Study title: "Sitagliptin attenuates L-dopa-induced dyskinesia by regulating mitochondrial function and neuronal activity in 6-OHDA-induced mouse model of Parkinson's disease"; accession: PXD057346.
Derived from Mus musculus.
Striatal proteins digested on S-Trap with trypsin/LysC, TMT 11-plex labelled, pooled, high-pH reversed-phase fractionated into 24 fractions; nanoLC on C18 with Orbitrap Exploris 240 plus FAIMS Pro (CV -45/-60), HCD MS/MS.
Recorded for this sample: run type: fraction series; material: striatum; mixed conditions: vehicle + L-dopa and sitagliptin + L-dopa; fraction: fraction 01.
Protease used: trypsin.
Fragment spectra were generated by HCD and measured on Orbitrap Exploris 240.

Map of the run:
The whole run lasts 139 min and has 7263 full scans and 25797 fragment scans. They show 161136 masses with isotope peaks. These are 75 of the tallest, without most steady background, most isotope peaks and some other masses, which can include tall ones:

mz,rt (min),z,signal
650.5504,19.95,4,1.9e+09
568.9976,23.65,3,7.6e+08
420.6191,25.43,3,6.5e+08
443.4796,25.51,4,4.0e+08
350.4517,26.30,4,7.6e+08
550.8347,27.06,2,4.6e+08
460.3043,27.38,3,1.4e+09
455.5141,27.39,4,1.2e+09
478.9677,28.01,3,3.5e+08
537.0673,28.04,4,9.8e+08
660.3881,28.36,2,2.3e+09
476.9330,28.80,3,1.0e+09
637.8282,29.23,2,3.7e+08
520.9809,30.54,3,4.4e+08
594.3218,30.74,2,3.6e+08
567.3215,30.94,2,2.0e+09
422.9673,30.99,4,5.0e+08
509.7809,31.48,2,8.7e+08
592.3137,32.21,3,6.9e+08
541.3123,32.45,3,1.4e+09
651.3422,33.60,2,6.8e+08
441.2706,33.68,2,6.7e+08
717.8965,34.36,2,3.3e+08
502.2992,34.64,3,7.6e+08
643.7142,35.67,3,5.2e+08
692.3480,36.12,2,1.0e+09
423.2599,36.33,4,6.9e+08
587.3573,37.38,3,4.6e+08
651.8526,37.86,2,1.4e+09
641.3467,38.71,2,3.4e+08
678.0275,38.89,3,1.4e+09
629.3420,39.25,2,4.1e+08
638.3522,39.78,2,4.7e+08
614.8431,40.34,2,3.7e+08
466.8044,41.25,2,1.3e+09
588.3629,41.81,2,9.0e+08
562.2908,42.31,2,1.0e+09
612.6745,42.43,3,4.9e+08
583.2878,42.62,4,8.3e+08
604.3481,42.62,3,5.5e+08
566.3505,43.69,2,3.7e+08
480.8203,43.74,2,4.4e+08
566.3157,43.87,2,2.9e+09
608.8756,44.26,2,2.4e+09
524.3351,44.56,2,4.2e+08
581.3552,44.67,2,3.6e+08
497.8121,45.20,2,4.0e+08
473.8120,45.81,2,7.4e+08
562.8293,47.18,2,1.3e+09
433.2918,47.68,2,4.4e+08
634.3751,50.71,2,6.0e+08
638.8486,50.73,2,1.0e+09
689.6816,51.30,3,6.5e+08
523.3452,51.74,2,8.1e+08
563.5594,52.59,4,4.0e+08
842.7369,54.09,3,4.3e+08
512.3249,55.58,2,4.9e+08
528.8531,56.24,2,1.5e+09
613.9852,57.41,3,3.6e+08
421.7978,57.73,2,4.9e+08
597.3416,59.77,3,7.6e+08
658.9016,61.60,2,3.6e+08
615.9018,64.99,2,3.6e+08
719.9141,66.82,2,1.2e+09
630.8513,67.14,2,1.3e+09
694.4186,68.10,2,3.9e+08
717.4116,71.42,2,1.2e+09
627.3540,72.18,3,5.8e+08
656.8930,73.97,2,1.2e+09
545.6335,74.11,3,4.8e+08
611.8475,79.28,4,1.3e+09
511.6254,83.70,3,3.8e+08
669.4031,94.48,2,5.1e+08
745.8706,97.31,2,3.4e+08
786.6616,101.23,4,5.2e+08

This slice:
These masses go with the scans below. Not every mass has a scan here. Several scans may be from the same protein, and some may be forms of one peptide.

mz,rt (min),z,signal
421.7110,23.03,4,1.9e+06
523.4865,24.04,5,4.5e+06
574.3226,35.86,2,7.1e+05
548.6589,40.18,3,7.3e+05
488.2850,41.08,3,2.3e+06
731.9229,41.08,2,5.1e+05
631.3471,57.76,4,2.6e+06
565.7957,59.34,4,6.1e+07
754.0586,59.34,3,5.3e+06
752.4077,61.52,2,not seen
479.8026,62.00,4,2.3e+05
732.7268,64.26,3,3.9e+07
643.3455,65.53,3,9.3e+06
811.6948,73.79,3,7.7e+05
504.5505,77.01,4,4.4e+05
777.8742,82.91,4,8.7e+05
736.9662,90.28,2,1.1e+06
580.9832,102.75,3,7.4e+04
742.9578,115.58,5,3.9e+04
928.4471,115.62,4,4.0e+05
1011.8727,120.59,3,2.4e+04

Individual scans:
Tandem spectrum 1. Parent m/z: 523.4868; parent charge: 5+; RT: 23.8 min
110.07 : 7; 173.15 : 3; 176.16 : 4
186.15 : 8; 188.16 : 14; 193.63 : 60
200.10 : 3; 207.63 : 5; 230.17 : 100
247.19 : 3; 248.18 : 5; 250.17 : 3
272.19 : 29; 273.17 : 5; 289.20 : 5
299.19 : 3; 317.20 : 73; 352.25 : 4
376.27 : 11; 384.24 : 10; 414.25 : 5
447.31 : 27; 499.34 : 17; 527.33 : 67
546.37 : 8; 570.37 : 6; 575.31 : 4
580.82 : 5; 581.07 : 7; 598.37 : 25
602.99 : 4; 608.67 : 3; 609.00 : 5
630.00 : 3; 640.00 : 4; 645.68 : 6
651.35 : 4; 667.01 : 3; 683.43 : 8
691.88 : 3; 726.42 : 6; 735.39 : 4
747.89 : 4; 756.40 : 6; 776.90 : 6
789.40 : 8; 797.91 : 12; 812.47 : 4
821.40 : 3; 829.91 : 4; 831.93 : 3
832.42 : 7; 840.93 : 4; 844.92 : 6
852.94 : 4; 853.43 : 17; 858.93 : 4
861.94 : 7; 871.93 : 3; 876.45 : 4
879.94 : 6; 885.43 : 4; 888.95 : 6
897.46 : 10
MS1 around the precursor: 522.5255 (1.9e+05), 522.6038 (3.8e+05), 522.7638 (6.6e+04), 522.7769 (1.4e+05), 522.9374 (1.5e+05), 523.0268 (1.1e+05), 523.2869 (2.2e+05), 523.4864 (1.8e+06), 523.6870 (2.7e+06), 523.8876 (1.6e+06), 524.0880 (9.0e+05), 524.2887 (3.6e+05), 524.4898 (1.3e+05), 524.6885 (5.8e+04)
Likeliest peptide: unknown

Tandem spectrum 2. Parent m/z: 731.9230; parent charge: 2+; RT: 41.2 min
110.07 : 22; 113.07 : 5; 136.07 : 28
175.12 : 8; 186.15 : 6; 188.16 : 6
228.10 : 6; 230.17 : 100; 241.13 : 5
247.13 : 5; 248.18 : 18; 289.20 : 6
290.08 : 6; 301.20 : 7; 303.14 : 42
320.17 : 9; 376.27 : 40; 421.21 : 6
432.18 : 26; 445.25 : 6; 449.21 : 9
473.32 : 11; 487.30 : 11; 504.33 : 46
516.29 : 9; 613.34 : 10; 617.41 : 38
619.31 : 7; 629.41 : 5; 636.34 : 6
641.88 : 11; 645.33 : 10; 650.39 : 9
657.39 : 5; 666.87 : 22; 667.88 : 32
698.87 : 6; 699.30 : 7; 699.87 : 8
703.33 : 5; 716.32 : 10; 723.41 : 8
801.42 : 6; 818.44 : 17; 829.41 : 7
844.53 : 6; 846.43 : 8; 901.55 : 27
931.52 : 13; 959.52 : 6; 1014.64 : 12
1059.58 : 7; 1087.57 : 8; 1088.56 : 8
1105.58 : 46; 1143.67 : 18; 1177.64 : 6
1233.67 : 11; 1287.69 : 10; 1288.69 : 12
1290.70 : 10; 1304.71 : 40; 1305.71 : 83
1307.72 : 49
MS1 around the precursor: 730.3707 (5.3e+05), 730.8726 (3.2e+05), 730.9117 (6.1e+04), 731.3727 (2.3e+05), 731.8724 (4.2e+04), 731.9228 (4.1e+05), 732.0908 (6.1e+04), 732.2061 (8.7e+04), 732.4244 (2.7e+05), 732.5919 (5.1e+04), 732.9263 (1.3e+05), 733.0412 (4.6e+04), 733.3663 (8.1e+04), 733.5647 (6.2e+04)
Likeliest peptide: YRELGNIIQK(+229.16)
Conf.: confident, 99%
Fragment matches:
230.17 whole tag
504.33 y2
303.14 b2-NH3
376.27 y1
617.41 y3
136.07 imm(Y)
901.55 y6
432.18 b3-NH3
1143.67 y8
818.44 a7
931.52 a8
1014.64 y7
487.30 y2-NH3
641.88 y9-NH3^2
716.32 b6-NH3
449.21 b3
320.17 b2
650.39 y9^2
723.41 precursor-NH3^2
846.43 b7
1087.57 b9
829.41 b7-NH3
1059.58 a9
619.31 b5
421.21 a3
844.53 y5
959.52 b8

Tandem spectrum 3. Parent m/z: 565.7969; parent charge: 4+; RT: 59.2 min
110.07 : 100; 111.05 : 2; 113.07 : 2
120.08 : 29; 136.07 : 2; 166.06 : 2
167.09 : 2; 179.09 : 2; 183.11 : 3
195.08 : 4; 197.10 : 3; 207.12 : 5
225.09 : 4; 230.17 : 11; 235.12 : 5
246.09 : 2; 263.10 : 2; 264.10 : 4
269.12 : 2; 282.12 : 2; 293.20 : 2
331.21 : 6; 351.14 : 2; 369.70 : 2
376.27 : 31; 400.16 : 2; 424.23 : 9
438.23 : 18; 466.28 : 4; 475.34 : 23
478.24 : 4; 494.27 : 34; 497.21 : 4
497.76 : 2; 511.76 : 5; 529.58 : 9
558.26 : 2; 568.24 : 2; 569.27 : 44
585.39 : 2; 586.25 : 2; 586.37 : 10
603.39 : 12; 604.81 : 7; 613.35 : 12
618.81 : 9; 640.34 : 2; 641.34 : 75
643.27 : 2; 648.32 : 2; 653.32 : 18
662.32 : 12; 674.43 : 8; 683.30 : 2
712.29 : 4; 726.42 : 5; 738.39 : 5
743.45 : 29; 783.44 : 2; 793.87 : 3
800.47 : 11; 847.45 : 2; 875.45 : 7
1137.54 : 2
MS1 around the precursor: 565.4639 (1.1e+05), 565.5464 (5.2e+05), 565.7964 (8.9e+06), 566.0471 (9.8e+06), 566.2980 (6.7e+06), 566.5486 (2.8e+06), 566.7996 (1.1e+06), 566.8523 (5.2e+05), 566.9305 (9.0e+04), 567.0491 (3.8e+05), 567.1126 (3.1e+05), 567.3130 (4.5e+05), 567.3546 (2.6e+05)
Likeliest peptide: (+229.16)-TYFPHFDVSHGS(-18.01)AQVK(+229.16)
Conf.: probable, 90%
Fragment matches:
110.07 imm(H)
641.34 b3
569.27 b7^2
494.27 b2
376.27 y1
120.08 imm(F)
743.45 y5
475.34 y2
653.32 b9-H2O^2
438.23 b5^2
662.32 b9^2
603.39 y3
613.35 a3
800.47 y6
230.17 whole tag
586.37 y3-NH3
618.81 b8^2
529.58 b12^3
674.43 y4
875.45 b5
331.21 b1
235.12 int. PH
738.39 b4
726.42 y5-NH3
511.76 b6^2
207.12 int. PH-CO
195.08 int. HG
497.21 int. PHFD
264.10 int. HGS(-18.01)
225.09 int. SH
466.28 a2
197.10 int. SH-CO
793.87 b12^2
263.10 int. FD
269.12 int. S(-18.01)AQ
1137.54 b7
847.45 a5
351.14 int. SHGS(-18.01)
136.07 imm(Y)
400.16 int. HFD
167.09 int. HG-CO
282.12 int. SHG
246.09 int. HGS(-18.01)-H2O
683.30 int. PHFDVS
783.44 y6-NH3
585.39 y3-H2O

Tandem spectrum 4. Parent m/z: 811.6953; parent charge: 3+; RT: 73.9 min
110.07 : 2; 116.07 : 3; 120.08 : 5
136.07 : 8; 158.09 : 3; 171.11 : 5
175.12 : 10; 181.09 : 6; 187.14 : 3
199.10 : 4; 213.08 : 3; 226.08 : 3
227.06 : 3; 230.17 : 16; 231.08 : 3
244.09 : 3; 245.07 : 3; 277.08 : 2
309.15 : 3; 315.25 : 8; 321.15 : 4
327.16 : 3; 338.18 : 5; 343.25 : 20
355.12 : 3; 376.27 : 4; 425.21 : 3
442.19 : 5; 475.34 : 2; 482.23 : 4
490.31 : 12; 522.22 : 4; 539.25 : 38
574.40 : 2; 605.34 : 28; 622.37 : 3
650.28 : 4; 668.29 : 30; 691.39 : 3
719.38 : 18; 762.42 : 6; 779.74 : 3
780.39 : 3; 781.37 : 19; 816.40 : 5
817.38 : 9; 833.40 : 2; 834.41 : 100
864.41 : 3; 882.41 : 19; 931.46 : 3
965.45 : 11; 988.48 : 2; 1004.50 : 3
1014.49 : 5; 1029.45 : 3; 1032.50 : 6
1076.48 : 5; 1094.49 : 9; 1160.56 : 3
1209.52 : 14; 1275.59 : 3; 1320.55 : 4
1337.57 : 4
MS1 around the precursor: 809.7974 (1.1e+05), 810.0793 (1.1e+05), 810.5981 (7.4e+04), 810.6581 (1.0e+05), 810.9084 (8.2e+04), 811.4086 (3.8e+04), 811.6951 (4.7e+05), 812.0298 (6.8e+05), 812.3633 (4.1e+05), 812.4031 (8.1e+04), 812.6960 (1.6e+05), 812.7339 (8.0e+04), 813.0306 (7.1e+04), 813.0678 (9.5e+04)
Likeliest peptide: (+229.16)-IFDNDPTQDEM(+15.99)TLEGGSYR
Conf.: confident, 99%
Fragment matches:
834.41 b5
539.25 y5
668.29 y6
605.34 b3
343.25 b1
781.37 y7
882.41 y8
719.38 b4
230.17 whole tag
1209.52 y11-CH4SO
490.31 b2
965.45 y9-CH4SO
175.12 y1
817.38 b5-NH3
1094.49 y10-CH4SO
315.25 a1
136.07 imm(Y)
1032.50 b7
181.09 int. PT-H2O
816.40 b5-H2O
171.11 int. PT-CO
1014.49 b7-H2O
120.08 imm(F)
442.19 int. DPTQ
338.18 y2
482.23 y4
321.15 y2-NH3
1337.57 y12-CH4SO
650.28 y6-H2O
522.22 y5-NH3
199.10 int. PT
1275.59 b9
244.09 int. QD
1160.56 b8
931.46 b6
227.06 int. DE-H2O
213.08 int. DP
691.39 a4
158.09 y1-NH3
425.21 y3
1029.45 y9
245.07 int. DE
1004.50 a7
327.16 int. PTQ
309.15 int. PTQ-H2O
864.41 y8-H2O
277.08 int. EM(+15.99)

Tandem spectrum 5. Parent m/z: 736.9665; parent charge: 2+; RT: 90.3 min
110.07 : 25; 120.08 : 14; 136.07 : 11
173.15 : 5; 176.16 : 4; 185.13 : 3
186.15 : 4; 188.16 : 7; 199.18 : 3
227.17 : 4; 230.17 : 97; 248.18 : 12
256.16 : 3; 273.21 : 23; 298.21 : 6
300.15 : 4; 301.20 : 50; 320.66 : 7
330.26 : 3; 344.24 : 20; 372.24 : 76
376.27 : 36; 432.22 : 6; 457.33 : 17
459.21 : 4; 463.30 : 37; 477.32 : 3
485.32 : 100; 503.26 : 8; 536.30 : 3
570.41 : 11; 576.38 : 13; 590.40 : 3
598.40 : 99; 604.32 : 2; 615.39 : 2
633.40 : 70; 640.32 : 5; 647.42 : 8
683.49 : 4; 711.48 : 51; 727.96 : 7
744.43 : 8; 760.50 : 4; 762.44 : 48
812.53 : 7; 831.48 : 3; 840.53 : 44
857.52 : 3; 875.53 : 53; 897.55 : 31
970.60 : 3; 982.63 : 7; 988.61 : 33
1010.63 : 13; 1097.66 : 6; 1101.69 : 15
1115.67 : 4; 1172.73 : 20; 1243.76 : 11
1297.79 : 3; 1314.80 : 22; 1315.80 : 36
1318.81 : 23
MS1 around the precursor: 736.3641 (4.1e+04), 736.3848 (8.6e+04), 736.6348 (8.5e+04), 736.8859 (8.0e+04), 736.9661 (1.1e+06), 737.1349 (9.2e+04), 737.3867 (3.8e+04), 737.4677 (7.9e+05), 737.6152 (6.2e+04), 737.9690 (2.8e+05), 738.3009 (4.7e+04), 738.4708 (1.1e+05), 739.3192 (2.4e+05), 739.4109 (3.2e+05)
Likeliest peptide: (+229.16)-AALLLEGLSK(+229.16)
Conf.: confident, 99%
Fragment matches:
485.32 b3
598.40 b4
230.17 whole tag
372.24 b2
633.40 y4
875.53 y6
711.48 b5
301.20 b1
762.44 y5
840.53 b6
463.30 y2
376.27 y1
988.61 y7
897.55 b7
273.21 a1
1172.73 y9
344.24 a2
457.33 a3
1101.69 y8
576.38 y3
1010.63 b8
570.41 a4
744.43 y5-H2O
982.63 a8
727.96 precursor-H2O^2
812.53 a6
298.21 int. ALL
1097.66 b9
300.15 int. LEG
227.17 int. LL
683.49 a5
185.13 int. AL
199.18 int. LL-CO
857.52 y6-H2O
970.60 y7-H2O
615.39 y4-H2O

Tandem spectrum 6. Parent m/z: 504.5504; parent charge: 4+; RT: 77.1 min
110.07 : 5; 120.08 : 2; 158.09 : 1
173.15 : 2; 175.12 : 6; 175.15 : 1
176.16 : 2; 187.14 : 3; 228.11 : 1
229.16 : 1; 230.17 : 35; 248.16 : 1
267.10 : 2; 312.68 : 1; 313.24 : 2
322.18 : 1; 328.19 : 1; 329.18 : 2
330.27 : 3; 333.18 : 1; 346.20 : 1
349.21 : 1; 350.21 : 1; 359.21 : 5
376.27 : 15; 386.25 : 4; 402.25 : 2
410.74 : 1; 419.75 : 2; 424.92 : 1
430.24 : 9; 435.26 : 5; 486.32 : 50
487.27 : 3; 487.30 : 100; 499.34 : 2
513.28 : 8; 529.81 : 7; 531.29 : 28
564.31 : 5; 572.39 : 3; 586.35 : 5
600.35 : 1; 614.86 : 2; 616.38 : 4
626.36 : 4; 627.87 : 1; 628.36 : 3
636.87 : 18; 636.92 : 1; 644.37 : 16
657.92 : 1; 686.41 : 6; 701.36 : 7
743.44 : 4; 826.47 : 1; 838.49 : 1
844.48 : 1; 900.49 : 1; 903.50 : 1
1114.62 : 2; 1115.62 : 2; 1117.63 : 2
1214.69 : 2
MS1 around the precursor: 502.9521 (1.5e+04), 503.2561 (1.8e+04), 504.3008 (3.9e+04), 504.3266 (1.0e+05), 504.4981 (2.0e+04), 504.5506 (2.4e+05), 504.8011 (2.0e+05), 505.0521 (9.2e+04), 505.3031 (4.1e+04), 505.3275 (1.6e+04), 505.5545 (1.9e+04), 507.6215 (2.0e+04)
Likeliest peptide: (+229.16)-EATLVTIK(+229.16)HELFR
Conf.: confident, 99%
Fragment matches:
230.17 whole tag
531.29 b3
636.87 y8^2
644.37 b4
430.24 b2
513.28 b3-H2O
701.36 y5
529.81 y6^2
686.41 y9^2
175.12 y1
110.07 imm(H)
564.31 y4
586.35 y7^2
359.21 b1
435.26 y3
626.36 b4-H2O
616.38 a4
743.44 b5
572.39 int. TIK(+229.16)
628.36 y8-NH3^2
402.25 a2
120.08 imm(F)
844.48 b6
826.47 b6-H2O
158.09 y1-NH3
322.18 y2
627.87 y8-H2O^2
424.92 y8^3
657.92 b8^2

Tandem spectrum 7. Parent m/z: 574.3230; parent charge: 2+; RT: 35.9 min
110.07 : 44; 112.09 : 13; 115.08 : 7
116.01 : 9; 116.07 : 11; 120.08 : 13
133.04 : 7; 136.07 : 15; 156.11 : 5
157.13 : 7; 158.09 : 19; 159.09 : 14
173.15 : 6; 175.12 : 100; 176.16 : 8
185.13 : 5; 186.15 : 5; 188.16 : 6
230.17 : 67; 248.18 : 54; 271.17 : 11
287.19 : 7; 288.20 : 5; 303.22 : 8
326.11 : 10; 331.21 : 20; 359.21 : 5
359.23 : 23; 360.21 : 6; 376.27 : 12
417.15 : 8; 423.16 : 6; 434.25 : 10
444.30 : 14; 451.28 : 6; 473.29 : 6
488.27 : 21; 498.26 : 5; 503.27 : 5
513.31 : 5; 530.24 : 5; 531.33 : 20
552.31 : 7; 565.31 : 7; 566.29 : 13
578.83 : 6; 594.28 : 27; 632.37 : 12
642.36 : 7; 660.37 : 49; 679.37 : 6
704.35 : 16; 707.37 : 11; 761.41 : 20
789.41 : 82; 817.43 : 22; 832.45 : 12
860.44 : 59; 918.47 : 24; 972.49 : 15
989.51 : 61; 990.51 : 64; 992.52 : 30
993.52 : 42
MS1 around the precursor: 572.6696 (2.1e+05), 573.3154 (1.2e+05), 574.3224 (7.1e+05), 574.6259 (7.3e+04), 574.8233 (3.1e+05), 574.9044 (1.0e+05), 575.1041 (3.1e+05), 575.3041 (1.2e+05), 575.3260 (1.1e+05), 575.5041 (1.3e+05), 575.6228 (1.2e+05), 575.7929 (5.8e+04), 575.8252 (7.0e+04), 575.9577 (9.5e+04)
Likeliest peptide: (+229.16)-TLSEEAIR
Conf.: confident, 99%
Fragment matches:
175.12 y1
789.41 b5
230.17 whole tag
860.44 b6
660.37 b4
359.23 y3
817.43 y7
488.27 y4
761.41 a5
331.21 b1
531.33 b3
158.09 y1-NH3
704.35 y6
444.30 b2
112.09 imm(R-NH3)
832.45 a6
632.37 a4
271.17 y2-NH3
303.22 a1
417.15 int. SEEA
565.31 precursor-H2O^2
642.36 b4-H2O
288.20 y2
513.31 b3-H2O

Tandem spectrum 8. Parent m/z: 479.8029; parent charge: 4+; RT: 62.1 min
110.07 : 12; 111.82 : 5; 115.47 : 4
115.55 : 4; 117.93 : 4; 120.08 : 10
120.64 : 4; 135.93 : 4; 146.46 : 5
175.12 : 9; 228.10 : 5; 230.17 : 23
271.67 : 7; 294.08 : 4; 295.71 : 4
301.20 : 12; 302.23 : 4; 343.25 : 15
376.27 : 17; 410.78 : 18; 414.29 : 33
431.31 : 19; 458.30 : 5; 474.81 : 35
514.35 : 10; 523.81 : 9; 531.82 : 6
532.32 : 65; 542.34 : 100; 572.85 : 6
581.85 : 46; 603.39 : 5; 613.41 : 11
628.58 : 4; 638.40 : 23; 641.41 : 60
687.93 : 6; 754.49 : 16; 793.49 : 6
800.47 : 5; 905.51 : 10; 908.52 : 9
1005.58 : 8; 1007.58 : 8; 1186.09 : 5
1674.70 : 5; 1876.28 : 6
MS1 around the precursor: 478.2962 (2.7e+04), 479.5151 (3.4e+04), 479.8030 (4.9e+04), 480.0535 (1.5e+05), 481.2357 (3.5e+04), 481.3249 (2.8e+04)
Likeliest peptide: (+229.16)-ALQVLVDQSK(+229.16)K(+229.16)
Conf.: confident, 99%
Fragment matches:
542.34 b3
532.32 y5^2
641.41 b4
581.85 y6^2
474.81 y4^2
414.29 b2
230.17 whole tag
638.40 y7^2
410.78 y3^2
376.27 y1
754.49 b5
301.20 b1
613.41 a4
514.35 a3
523.81 y5-NH3^2
572.85 y6-H2O^2
687.93 y8^2

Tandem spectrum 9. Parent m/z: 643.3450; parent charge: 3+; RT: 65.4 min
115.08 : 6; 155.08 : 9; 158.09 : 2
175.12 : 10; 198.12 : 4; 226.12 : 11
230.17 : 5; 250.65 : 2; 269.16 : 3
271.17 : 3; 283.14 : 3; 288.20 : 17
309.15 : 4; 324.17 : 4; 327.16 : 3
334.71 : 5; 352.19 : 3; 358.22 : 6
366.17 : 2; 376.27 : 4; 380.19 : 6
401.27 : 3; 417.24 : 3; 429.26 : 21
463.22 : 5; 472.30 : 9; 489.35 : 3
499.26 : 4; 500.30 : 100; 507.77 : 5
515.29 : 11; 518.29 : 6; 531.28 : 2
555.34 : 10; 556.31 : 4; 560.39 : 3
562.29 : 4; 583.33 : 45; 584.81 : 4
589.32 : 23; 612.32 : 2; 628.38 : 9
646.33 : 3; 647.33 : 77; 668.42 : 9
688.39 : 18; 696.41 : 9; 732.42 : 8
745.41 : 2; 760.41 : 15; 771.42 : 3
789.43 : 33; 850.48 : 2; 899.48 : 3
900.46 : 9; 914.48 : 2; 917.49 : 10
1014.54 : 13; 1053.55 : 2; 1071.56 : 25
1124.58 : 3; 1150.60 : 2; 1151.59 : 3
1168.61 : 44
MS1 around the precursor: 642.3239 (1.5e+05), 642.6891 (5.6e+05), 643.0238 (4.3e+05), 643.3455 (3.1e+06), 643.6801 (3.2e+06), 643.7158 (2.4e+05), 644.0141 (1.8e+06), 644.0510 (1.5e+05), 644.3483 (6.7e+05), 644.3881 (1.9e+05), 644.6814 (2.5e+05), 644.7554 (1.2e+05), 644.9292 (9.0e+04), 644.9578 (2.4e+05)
Likeliest peptide: (+229.16)-GAAAM(+15.99)IPGPQTVATEIR
Conf.: confident, 99%
Fragment matches:
500.30 b4
647.33 b5
583.33 b5-CH4SO
1168.61 y11
789.43 y7
1071.56 y10
589.32 y5
429.26 b3
688.39 y6
288.20 y2
760.41 b6
1014.54 y9
226.12 int. PQ
917.49 y8
175.12 y1
696.41 b6-CH4SO
155.08 int. PG
900.46 y8-NH3
472.30 a4
732.42 a6
380.19 int. PGPQ
518.29 y4
358.22 b2
230.17 whole tag
507.77 y9^2
584.81 y11^2
309.15 int. PQT-H2O
198.12 int. PQ-CO
499.26 y9-NH3^2
283.14 int. GPQ
771.42 y7-H2O
1151.59 y11-NH3
327.16 int. PQT
417.24 y3
899.48 y8-H2O
401.27 a3
271.17 y2-NH3
1150.60 y11-H2O
914.48 b8
1053.55 y10-H2O
158.09 y1-NH3
850.48 b8-CH4SO

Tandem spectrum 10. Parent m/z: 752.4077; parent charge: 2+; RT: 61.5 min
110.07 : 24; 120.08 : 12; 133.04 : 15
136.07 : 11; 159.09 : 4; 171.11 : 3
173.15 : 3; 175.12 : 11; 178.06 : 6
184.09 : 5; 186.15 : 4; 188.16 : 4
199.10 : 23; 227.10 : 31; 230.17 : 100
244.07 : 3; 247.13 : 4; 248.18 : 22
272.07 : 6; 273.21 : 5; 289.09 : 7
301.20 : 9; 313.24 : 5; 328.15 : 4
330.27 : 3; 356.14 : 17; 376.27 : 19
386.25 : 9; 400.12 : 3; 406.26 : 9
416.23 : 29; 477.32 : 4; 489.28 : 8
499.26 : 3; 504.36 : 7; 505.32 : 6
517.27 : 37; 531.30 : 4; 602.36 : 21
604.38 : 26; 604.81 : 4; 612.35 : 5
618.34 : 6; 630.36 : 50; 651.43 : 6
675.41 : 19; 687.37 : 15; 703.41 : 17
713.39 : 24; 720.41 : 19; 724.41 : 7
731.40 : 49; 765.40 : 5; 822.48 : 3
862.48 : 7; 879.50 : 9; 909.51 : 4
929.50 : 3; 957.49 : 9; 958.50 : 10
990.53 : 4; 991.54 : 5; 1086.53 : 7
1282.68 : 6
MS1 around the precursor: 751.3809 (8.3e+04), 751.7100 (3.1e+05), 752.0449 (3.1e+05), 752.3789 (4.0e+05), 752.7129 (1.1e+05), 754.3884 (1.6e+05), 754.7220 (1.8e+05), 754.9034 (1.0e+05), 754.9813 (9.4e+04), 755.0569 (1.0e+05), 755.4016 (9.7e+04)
Likeliest peptide: (+229.16)-M(+15.99)FASFPTTK(+229.16)
Conf.: likely, 75%
Fragment matches:
230.17 whole tag
720.41 precursor-CH4SO^2
376.27 y1
675.41 y4
120.08 imm(F)
618.34 b4-CH4SO
765.40 b5-CH4SO
909.51 y6
477.32 y2
531.30 b3-CH4SO
822.48 y5

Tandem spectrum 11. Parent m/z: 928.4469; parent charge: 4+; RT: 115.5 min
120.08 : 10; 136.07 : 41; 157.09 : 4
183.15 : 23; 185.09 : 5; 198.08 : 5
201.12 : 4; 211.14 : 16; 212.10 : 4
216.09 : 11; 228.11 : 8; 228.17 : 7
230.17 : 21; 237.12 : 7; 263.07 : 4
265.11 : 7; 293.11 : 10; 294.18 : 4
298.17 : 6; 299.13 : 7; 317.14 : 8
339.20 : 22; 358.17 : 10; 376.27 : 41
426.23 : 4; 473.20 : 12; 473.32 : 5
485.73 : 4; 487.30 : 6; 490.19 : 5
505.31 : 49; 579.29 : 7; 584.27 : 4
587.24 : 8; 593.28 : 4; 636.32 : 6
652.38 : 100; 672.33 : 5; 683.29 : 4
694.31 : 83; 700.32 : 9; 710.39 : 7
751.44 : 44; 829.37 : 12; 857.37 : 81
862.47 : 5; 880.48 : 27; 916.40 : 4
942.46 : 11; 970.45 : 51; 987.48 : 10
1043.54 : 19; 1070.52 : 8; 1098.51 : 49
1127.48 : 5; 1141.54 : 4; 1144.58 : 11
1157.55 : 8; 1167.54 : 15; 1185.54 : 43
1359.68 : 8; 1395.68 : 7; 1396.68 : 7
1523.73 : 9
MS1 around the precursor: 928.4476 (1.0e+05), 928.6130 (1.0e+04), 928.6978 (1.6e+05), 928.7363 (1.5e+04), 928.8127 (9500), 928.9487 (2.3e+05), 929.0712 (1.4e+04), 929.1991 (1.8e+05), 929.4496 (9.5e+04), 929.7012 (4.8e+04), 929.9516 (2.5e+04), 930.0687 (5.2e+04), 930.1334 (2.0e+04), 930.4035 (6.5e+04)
Likeliest peptide: (+229.16)-GYEDYLQSPLQPLM(+15.99)DNLESQTYEVFEK(+229.16)
Conf.: confident, 99%
Fragment matches:
652.38 y3
694.31 b4
857.37 b5
970.45 b6
505.31 y2
1098.51 b7
751.44 y4
1185.54 b8
376.27 y1
136.07 imm(Y)
880.48 y5
183.15 int. PL-CO
339.20 int. PLQ
230.17 whole tag
1043.54 y6
211.14 int. PL
1167.54 b8-H2O
473.20 int. PLM(+15.99)D
1144.58 y7
942.46 a6
216.09 int. QS
120.08 imm(F)
358.17 int. PLM(+15.99)
293.11 int. YE
1523.73 b11
700.32 int. PLM(+15.99)DNL
587.24 int. PLM(+15.99)DN
1157.55 a8
1070.52 a7
1359.68 y9
317.14 int. SQT
579.29 b3
1396.68 b10 iso1
265.11 int. TY
1395.68 b10
299.13 int. SQT-H2O
237.12 int. TY-CO
298.17 int. SPL
487.30 y2-H2O
862.47 y5-H2O
198.08 int. QS-H2O
490.19 int. LM(+15.99)DN
185.09 int. SP
157.09 int. SP-CO
426.23 int. LQSP
263.07 int. M(+15.99)D

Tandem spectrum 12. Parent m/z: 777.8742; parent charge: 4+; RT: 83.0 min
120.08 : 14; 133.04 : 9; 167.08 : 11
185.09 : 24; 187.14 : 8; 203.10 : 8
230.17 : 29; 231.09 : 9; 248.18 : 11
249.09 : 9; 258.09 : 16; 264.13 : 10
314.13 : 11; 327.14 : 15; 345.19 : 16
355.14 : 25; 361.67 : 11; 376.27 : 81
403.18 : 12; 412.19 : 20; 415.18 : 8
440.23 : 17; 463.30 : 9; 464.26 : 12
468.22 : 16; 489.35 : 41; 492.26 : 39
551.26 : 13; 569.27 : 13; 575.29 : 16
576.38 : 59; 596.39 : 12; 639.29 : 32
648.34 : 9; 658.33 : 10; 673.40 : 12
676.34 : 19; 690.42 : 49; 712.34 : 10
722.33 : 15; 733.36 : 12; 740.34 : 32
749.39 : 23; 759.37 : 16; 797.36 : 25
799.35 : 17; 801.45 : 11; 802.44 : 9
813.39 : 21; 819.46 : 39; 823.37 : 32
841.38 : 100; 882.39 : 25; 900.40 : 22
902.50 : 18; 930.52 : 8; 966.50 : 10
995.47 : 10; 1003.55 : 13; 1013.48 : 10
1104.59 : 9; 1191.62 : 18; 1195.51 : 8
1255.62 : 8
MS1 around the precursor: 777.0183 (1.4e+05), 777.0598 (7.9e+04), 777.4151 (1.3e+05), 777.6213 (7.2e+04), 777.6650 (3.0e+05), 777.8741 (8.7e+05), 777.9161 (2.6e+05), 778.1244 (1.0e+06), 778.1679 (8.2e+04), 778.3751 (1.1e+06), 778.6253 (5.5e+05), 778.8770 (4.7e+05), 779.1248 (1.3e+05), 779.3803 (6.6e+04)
Likeliest peptide: (+229.16)-DFM(+15.99)TTPPC(+57.02)ITTETISTTM(+15.99)ENSLK(+229.16)
Conf.: confident, 99%
Fragment matches:
841.38 b5
376.27 y1
576.38 y3
690.42 y4
489.35 y2
819.46 y5
492.26 b2
740.34 b4
639.29 b3
823.37 b5-H2O
230.17 whole tag
355.14 int. PPC(+57.02)
185.09 int. TT-H2O
813.39 a5
676.34 y10-NH3^2
1191.62 y9-CH4SO
902.50 y6-CH4SO
468.22 int. PPC(+57.02)I
345.19 b1
575.29 b3-CH4SO
258.09 int. PC(+57.02)
722.33 b4-H2O
120.08 imm(F)
569.27 int. PPC(+57.02)IT
1003.55 y7-CH4SO
673.40 y4-NH3
464.26 a2
801.45 y5-H2O
966.50 y6
712.34 a4
231.09 int. TE
249.09 int. M(+15.99)T
133.04 imm(C(cam))
802.44 y5-NH3
1104.59 y8-CH4SO
203.10 int. TT
1195.51 b8
1255.62 y9

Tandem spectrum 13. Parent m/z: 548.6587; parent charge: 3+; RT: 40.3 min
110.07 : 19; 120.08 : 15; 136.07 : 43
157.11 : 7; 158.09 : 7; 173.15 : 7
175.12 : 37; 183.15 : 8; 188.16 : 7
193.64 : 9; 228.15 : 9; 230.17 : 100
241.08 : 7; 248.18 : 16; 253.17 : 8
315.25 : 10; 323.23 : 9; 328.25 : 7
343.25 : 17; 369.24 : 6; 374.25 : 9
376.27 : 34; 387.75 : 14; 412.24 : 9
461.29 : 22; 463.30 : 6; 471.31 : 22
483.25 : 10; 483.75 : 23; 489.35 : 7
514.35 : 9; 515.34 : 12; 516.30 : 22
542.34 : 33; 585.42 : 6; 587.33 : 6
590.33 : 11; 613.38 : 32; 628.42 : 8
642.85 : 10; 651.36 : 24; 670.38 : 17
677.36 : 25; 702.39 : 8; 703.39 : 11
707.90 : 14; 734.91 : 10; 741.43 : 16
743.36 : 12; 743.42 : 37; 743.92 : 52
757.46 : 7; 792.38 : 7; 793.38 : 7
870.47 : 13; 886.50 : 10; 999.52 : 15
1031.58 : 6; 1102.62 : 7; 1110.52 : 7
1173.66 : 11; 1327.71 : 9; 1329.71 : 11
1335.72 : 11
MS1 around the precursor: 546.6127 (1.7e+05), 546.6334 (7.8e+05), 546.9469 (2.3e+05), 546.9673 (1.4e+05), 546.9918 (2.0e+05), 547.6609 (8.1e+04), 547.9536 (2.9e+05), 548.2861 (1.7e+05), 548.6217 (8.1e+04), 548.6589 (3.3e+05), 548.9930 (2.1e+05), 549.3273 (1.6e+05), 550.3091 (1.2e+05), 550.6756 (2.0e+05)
Likeliest peptide: (+229.16)-LQAAQEELK(+229.16)R
Conf.: confident, 99%
Fragment matches:
230.17 whole tag
175.12 y1
542.34 b3
613.38 b4
651.36 y9^2
471.31 b2
516.30 y6^2
343.25 b1
741.43 b5
999.52 b7
387.75 y4^2
870.47 b6
515.34 y2-NH3
1173.66 y8
315.25 a1
642.85 y9-NH3^2
886.50 y5-NH3
514.35 a3
323.23 y3^2
628.42 y3-NH3
1102.62 y7
757.46 y4-NH3
158.09 y1-NH3
587.33 y8^2
1031.58 y6

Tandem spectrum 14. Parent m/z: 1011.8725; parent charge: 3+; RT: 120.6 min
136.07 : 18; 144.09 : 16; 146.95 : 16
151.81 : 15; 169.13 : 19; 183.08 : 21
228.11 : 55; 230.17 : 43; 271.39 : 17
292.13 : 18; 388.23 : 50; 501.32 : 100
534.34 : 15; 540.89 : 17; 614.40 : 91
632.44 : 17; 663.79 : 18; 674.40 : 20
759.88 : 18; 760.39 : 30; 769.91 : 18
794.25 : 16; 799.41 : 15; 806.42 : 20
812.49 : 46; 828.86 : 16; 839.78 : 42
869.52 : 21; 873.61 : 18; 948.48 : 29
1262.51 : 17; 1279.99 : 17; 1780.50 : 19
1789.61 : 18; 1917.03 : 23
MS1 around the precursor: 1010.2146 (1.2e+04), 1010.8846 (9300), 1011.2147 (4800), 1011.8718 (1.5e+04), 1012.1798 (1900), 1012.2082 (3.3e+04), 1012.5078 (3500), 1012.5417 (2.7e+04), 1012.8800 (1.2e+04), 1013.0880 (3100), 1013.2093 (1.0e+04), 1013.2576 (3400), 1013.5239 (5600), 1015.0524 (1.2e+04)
Likeliest peptide: not identified

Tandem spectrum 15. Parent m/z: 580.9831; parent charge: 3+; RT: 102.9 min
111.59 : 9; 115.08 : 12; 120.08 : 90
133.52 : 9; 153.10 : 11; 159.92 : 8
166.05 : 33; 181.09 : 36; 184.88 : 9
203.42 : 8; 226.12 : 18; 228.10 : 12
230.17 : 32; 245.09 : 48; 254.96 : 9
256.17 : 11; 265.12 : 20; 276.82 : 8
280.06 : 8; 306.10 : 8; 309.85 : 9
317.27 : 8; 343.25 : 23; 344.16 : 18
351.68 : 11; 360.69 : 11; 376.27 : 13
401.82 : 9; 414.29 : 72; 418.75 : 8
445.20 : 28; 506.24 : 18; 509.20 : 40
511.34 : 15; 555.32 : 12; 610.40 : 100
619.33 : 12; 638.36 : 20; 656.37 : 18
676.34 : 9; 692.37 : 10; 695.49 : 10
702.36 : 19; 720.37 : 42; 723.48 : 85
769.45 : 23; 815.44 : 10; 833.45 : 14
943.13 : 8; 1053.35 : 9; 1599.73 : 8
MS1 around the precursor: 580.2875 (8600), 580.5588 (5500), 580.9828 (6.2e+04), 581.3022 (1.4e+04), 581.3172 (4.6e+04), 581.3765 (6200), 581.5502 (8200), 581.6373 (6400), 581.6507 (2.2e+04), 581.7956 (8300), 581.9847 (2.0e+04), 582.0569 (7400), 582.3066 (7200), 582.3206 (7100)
Likeliest peptide: (+229.16)-LAPVLLGNPQPM(+15.99)VM(+15.99)
Conf.: confident, 99%
Fragment matches:
610.40 b4
723.48 b5
414.29 b2
509.20 y4
166.05 y1
230.17 whole tag
445.20 y4-CH4SO
343.25 b1
265.12 y2
344.16 int. PM(+15.99)V
511.34 b3
695.49 a5

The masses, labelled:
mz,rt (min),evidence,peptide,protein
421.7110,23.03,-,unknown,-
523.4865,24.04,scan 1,unknown,-
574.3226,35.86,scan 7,(+229.16)-TLSEEAIR,Crocc
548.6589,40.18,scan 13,(+229.16)-LQAAQEELK(+229.16)R,Crocc
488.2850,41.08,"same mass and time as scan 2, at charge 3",YRELGNIIQK(+229.16),Metap1
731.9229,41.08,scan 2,YRELGNIIQK(+229.16),Metap1
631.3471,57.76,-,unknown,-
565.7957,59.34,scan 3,(+229.16)-TYFPHFDVSHGS(-18.01)AQVK(+229.16),Hba (or a close relative)
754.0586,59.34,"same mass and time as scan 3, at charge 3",(+229.16)-TYFPHFDVSHGS(-18.01)AQVK(+229.16),Hba (or a close relative)
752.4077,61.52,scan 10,(+229.16)-M(+15.99)FASFPTTK(+229.16) (uncertain),"Hba (or a close relative), if the peptide is right"
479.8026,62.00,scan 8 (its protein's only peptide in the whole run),(+229.16)-ALQVLVDQSK(+229.16)K(+229.16),MKIAA0770 protein (Q6ZQ51) (rests on one peptide)
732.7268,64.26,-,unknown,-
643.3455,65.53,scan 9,(+229.16)-GAAAM(+15.99)IPGPQTVATEIR,Epb41l1
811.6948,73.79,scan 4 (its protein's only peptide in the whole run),(+229.16)-IFDNDPTQDEM(+15.99)TLEGGSYR,Kalrn (or a close relative) (rests on one peptide)
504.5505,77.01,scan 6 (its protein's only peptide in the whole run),(+229.16)-EATLVTIK(+229.16)HELFR,Pik3ca (rests on one peptide)
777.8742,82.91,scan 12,(+229.16)-DFM(+15.99)TTPPC(+57.02)ITTETISTTM(+15.99)ENSLK(+229.16),Epb41l1
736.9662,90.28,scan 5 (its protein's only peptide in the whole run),(+229.16)-AALLLEGLSK(+229.16),Ulk2 (rests on one peptide)
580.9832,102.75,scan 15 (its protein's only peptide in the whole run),(+229.16)-LAPVLLGNPQPM(+15.99)VM(+15.99),Anapc1 (rests on one peptide)
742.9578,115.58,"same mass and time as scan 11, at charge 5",(+229.16)-GYEDYLQSPLQPLM(+15.99)DNLESQTYEVFEK(+229.16),Prmt5
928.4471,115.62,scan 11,(+229.16)-GYEDYLQSPLQPLM(+15.99)DNLESQTYEVFEK(+229.16),Prmt5
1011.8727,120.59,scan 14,unknown,-

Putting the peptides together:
- Scans 7 and 13: 2 peptides of Rootletin (Crocc, Q8CJ40). These scans cover residues 630-639 and 895-902 of its 2009 residues.
- Scans 9 and 12: 2 peptides of Erythrocyte membrane protein band 4.1 like 1 (Epb41l1, E9PV14). These scans cover residues 1414-1436 and 1440-1456 of its 1556 residues.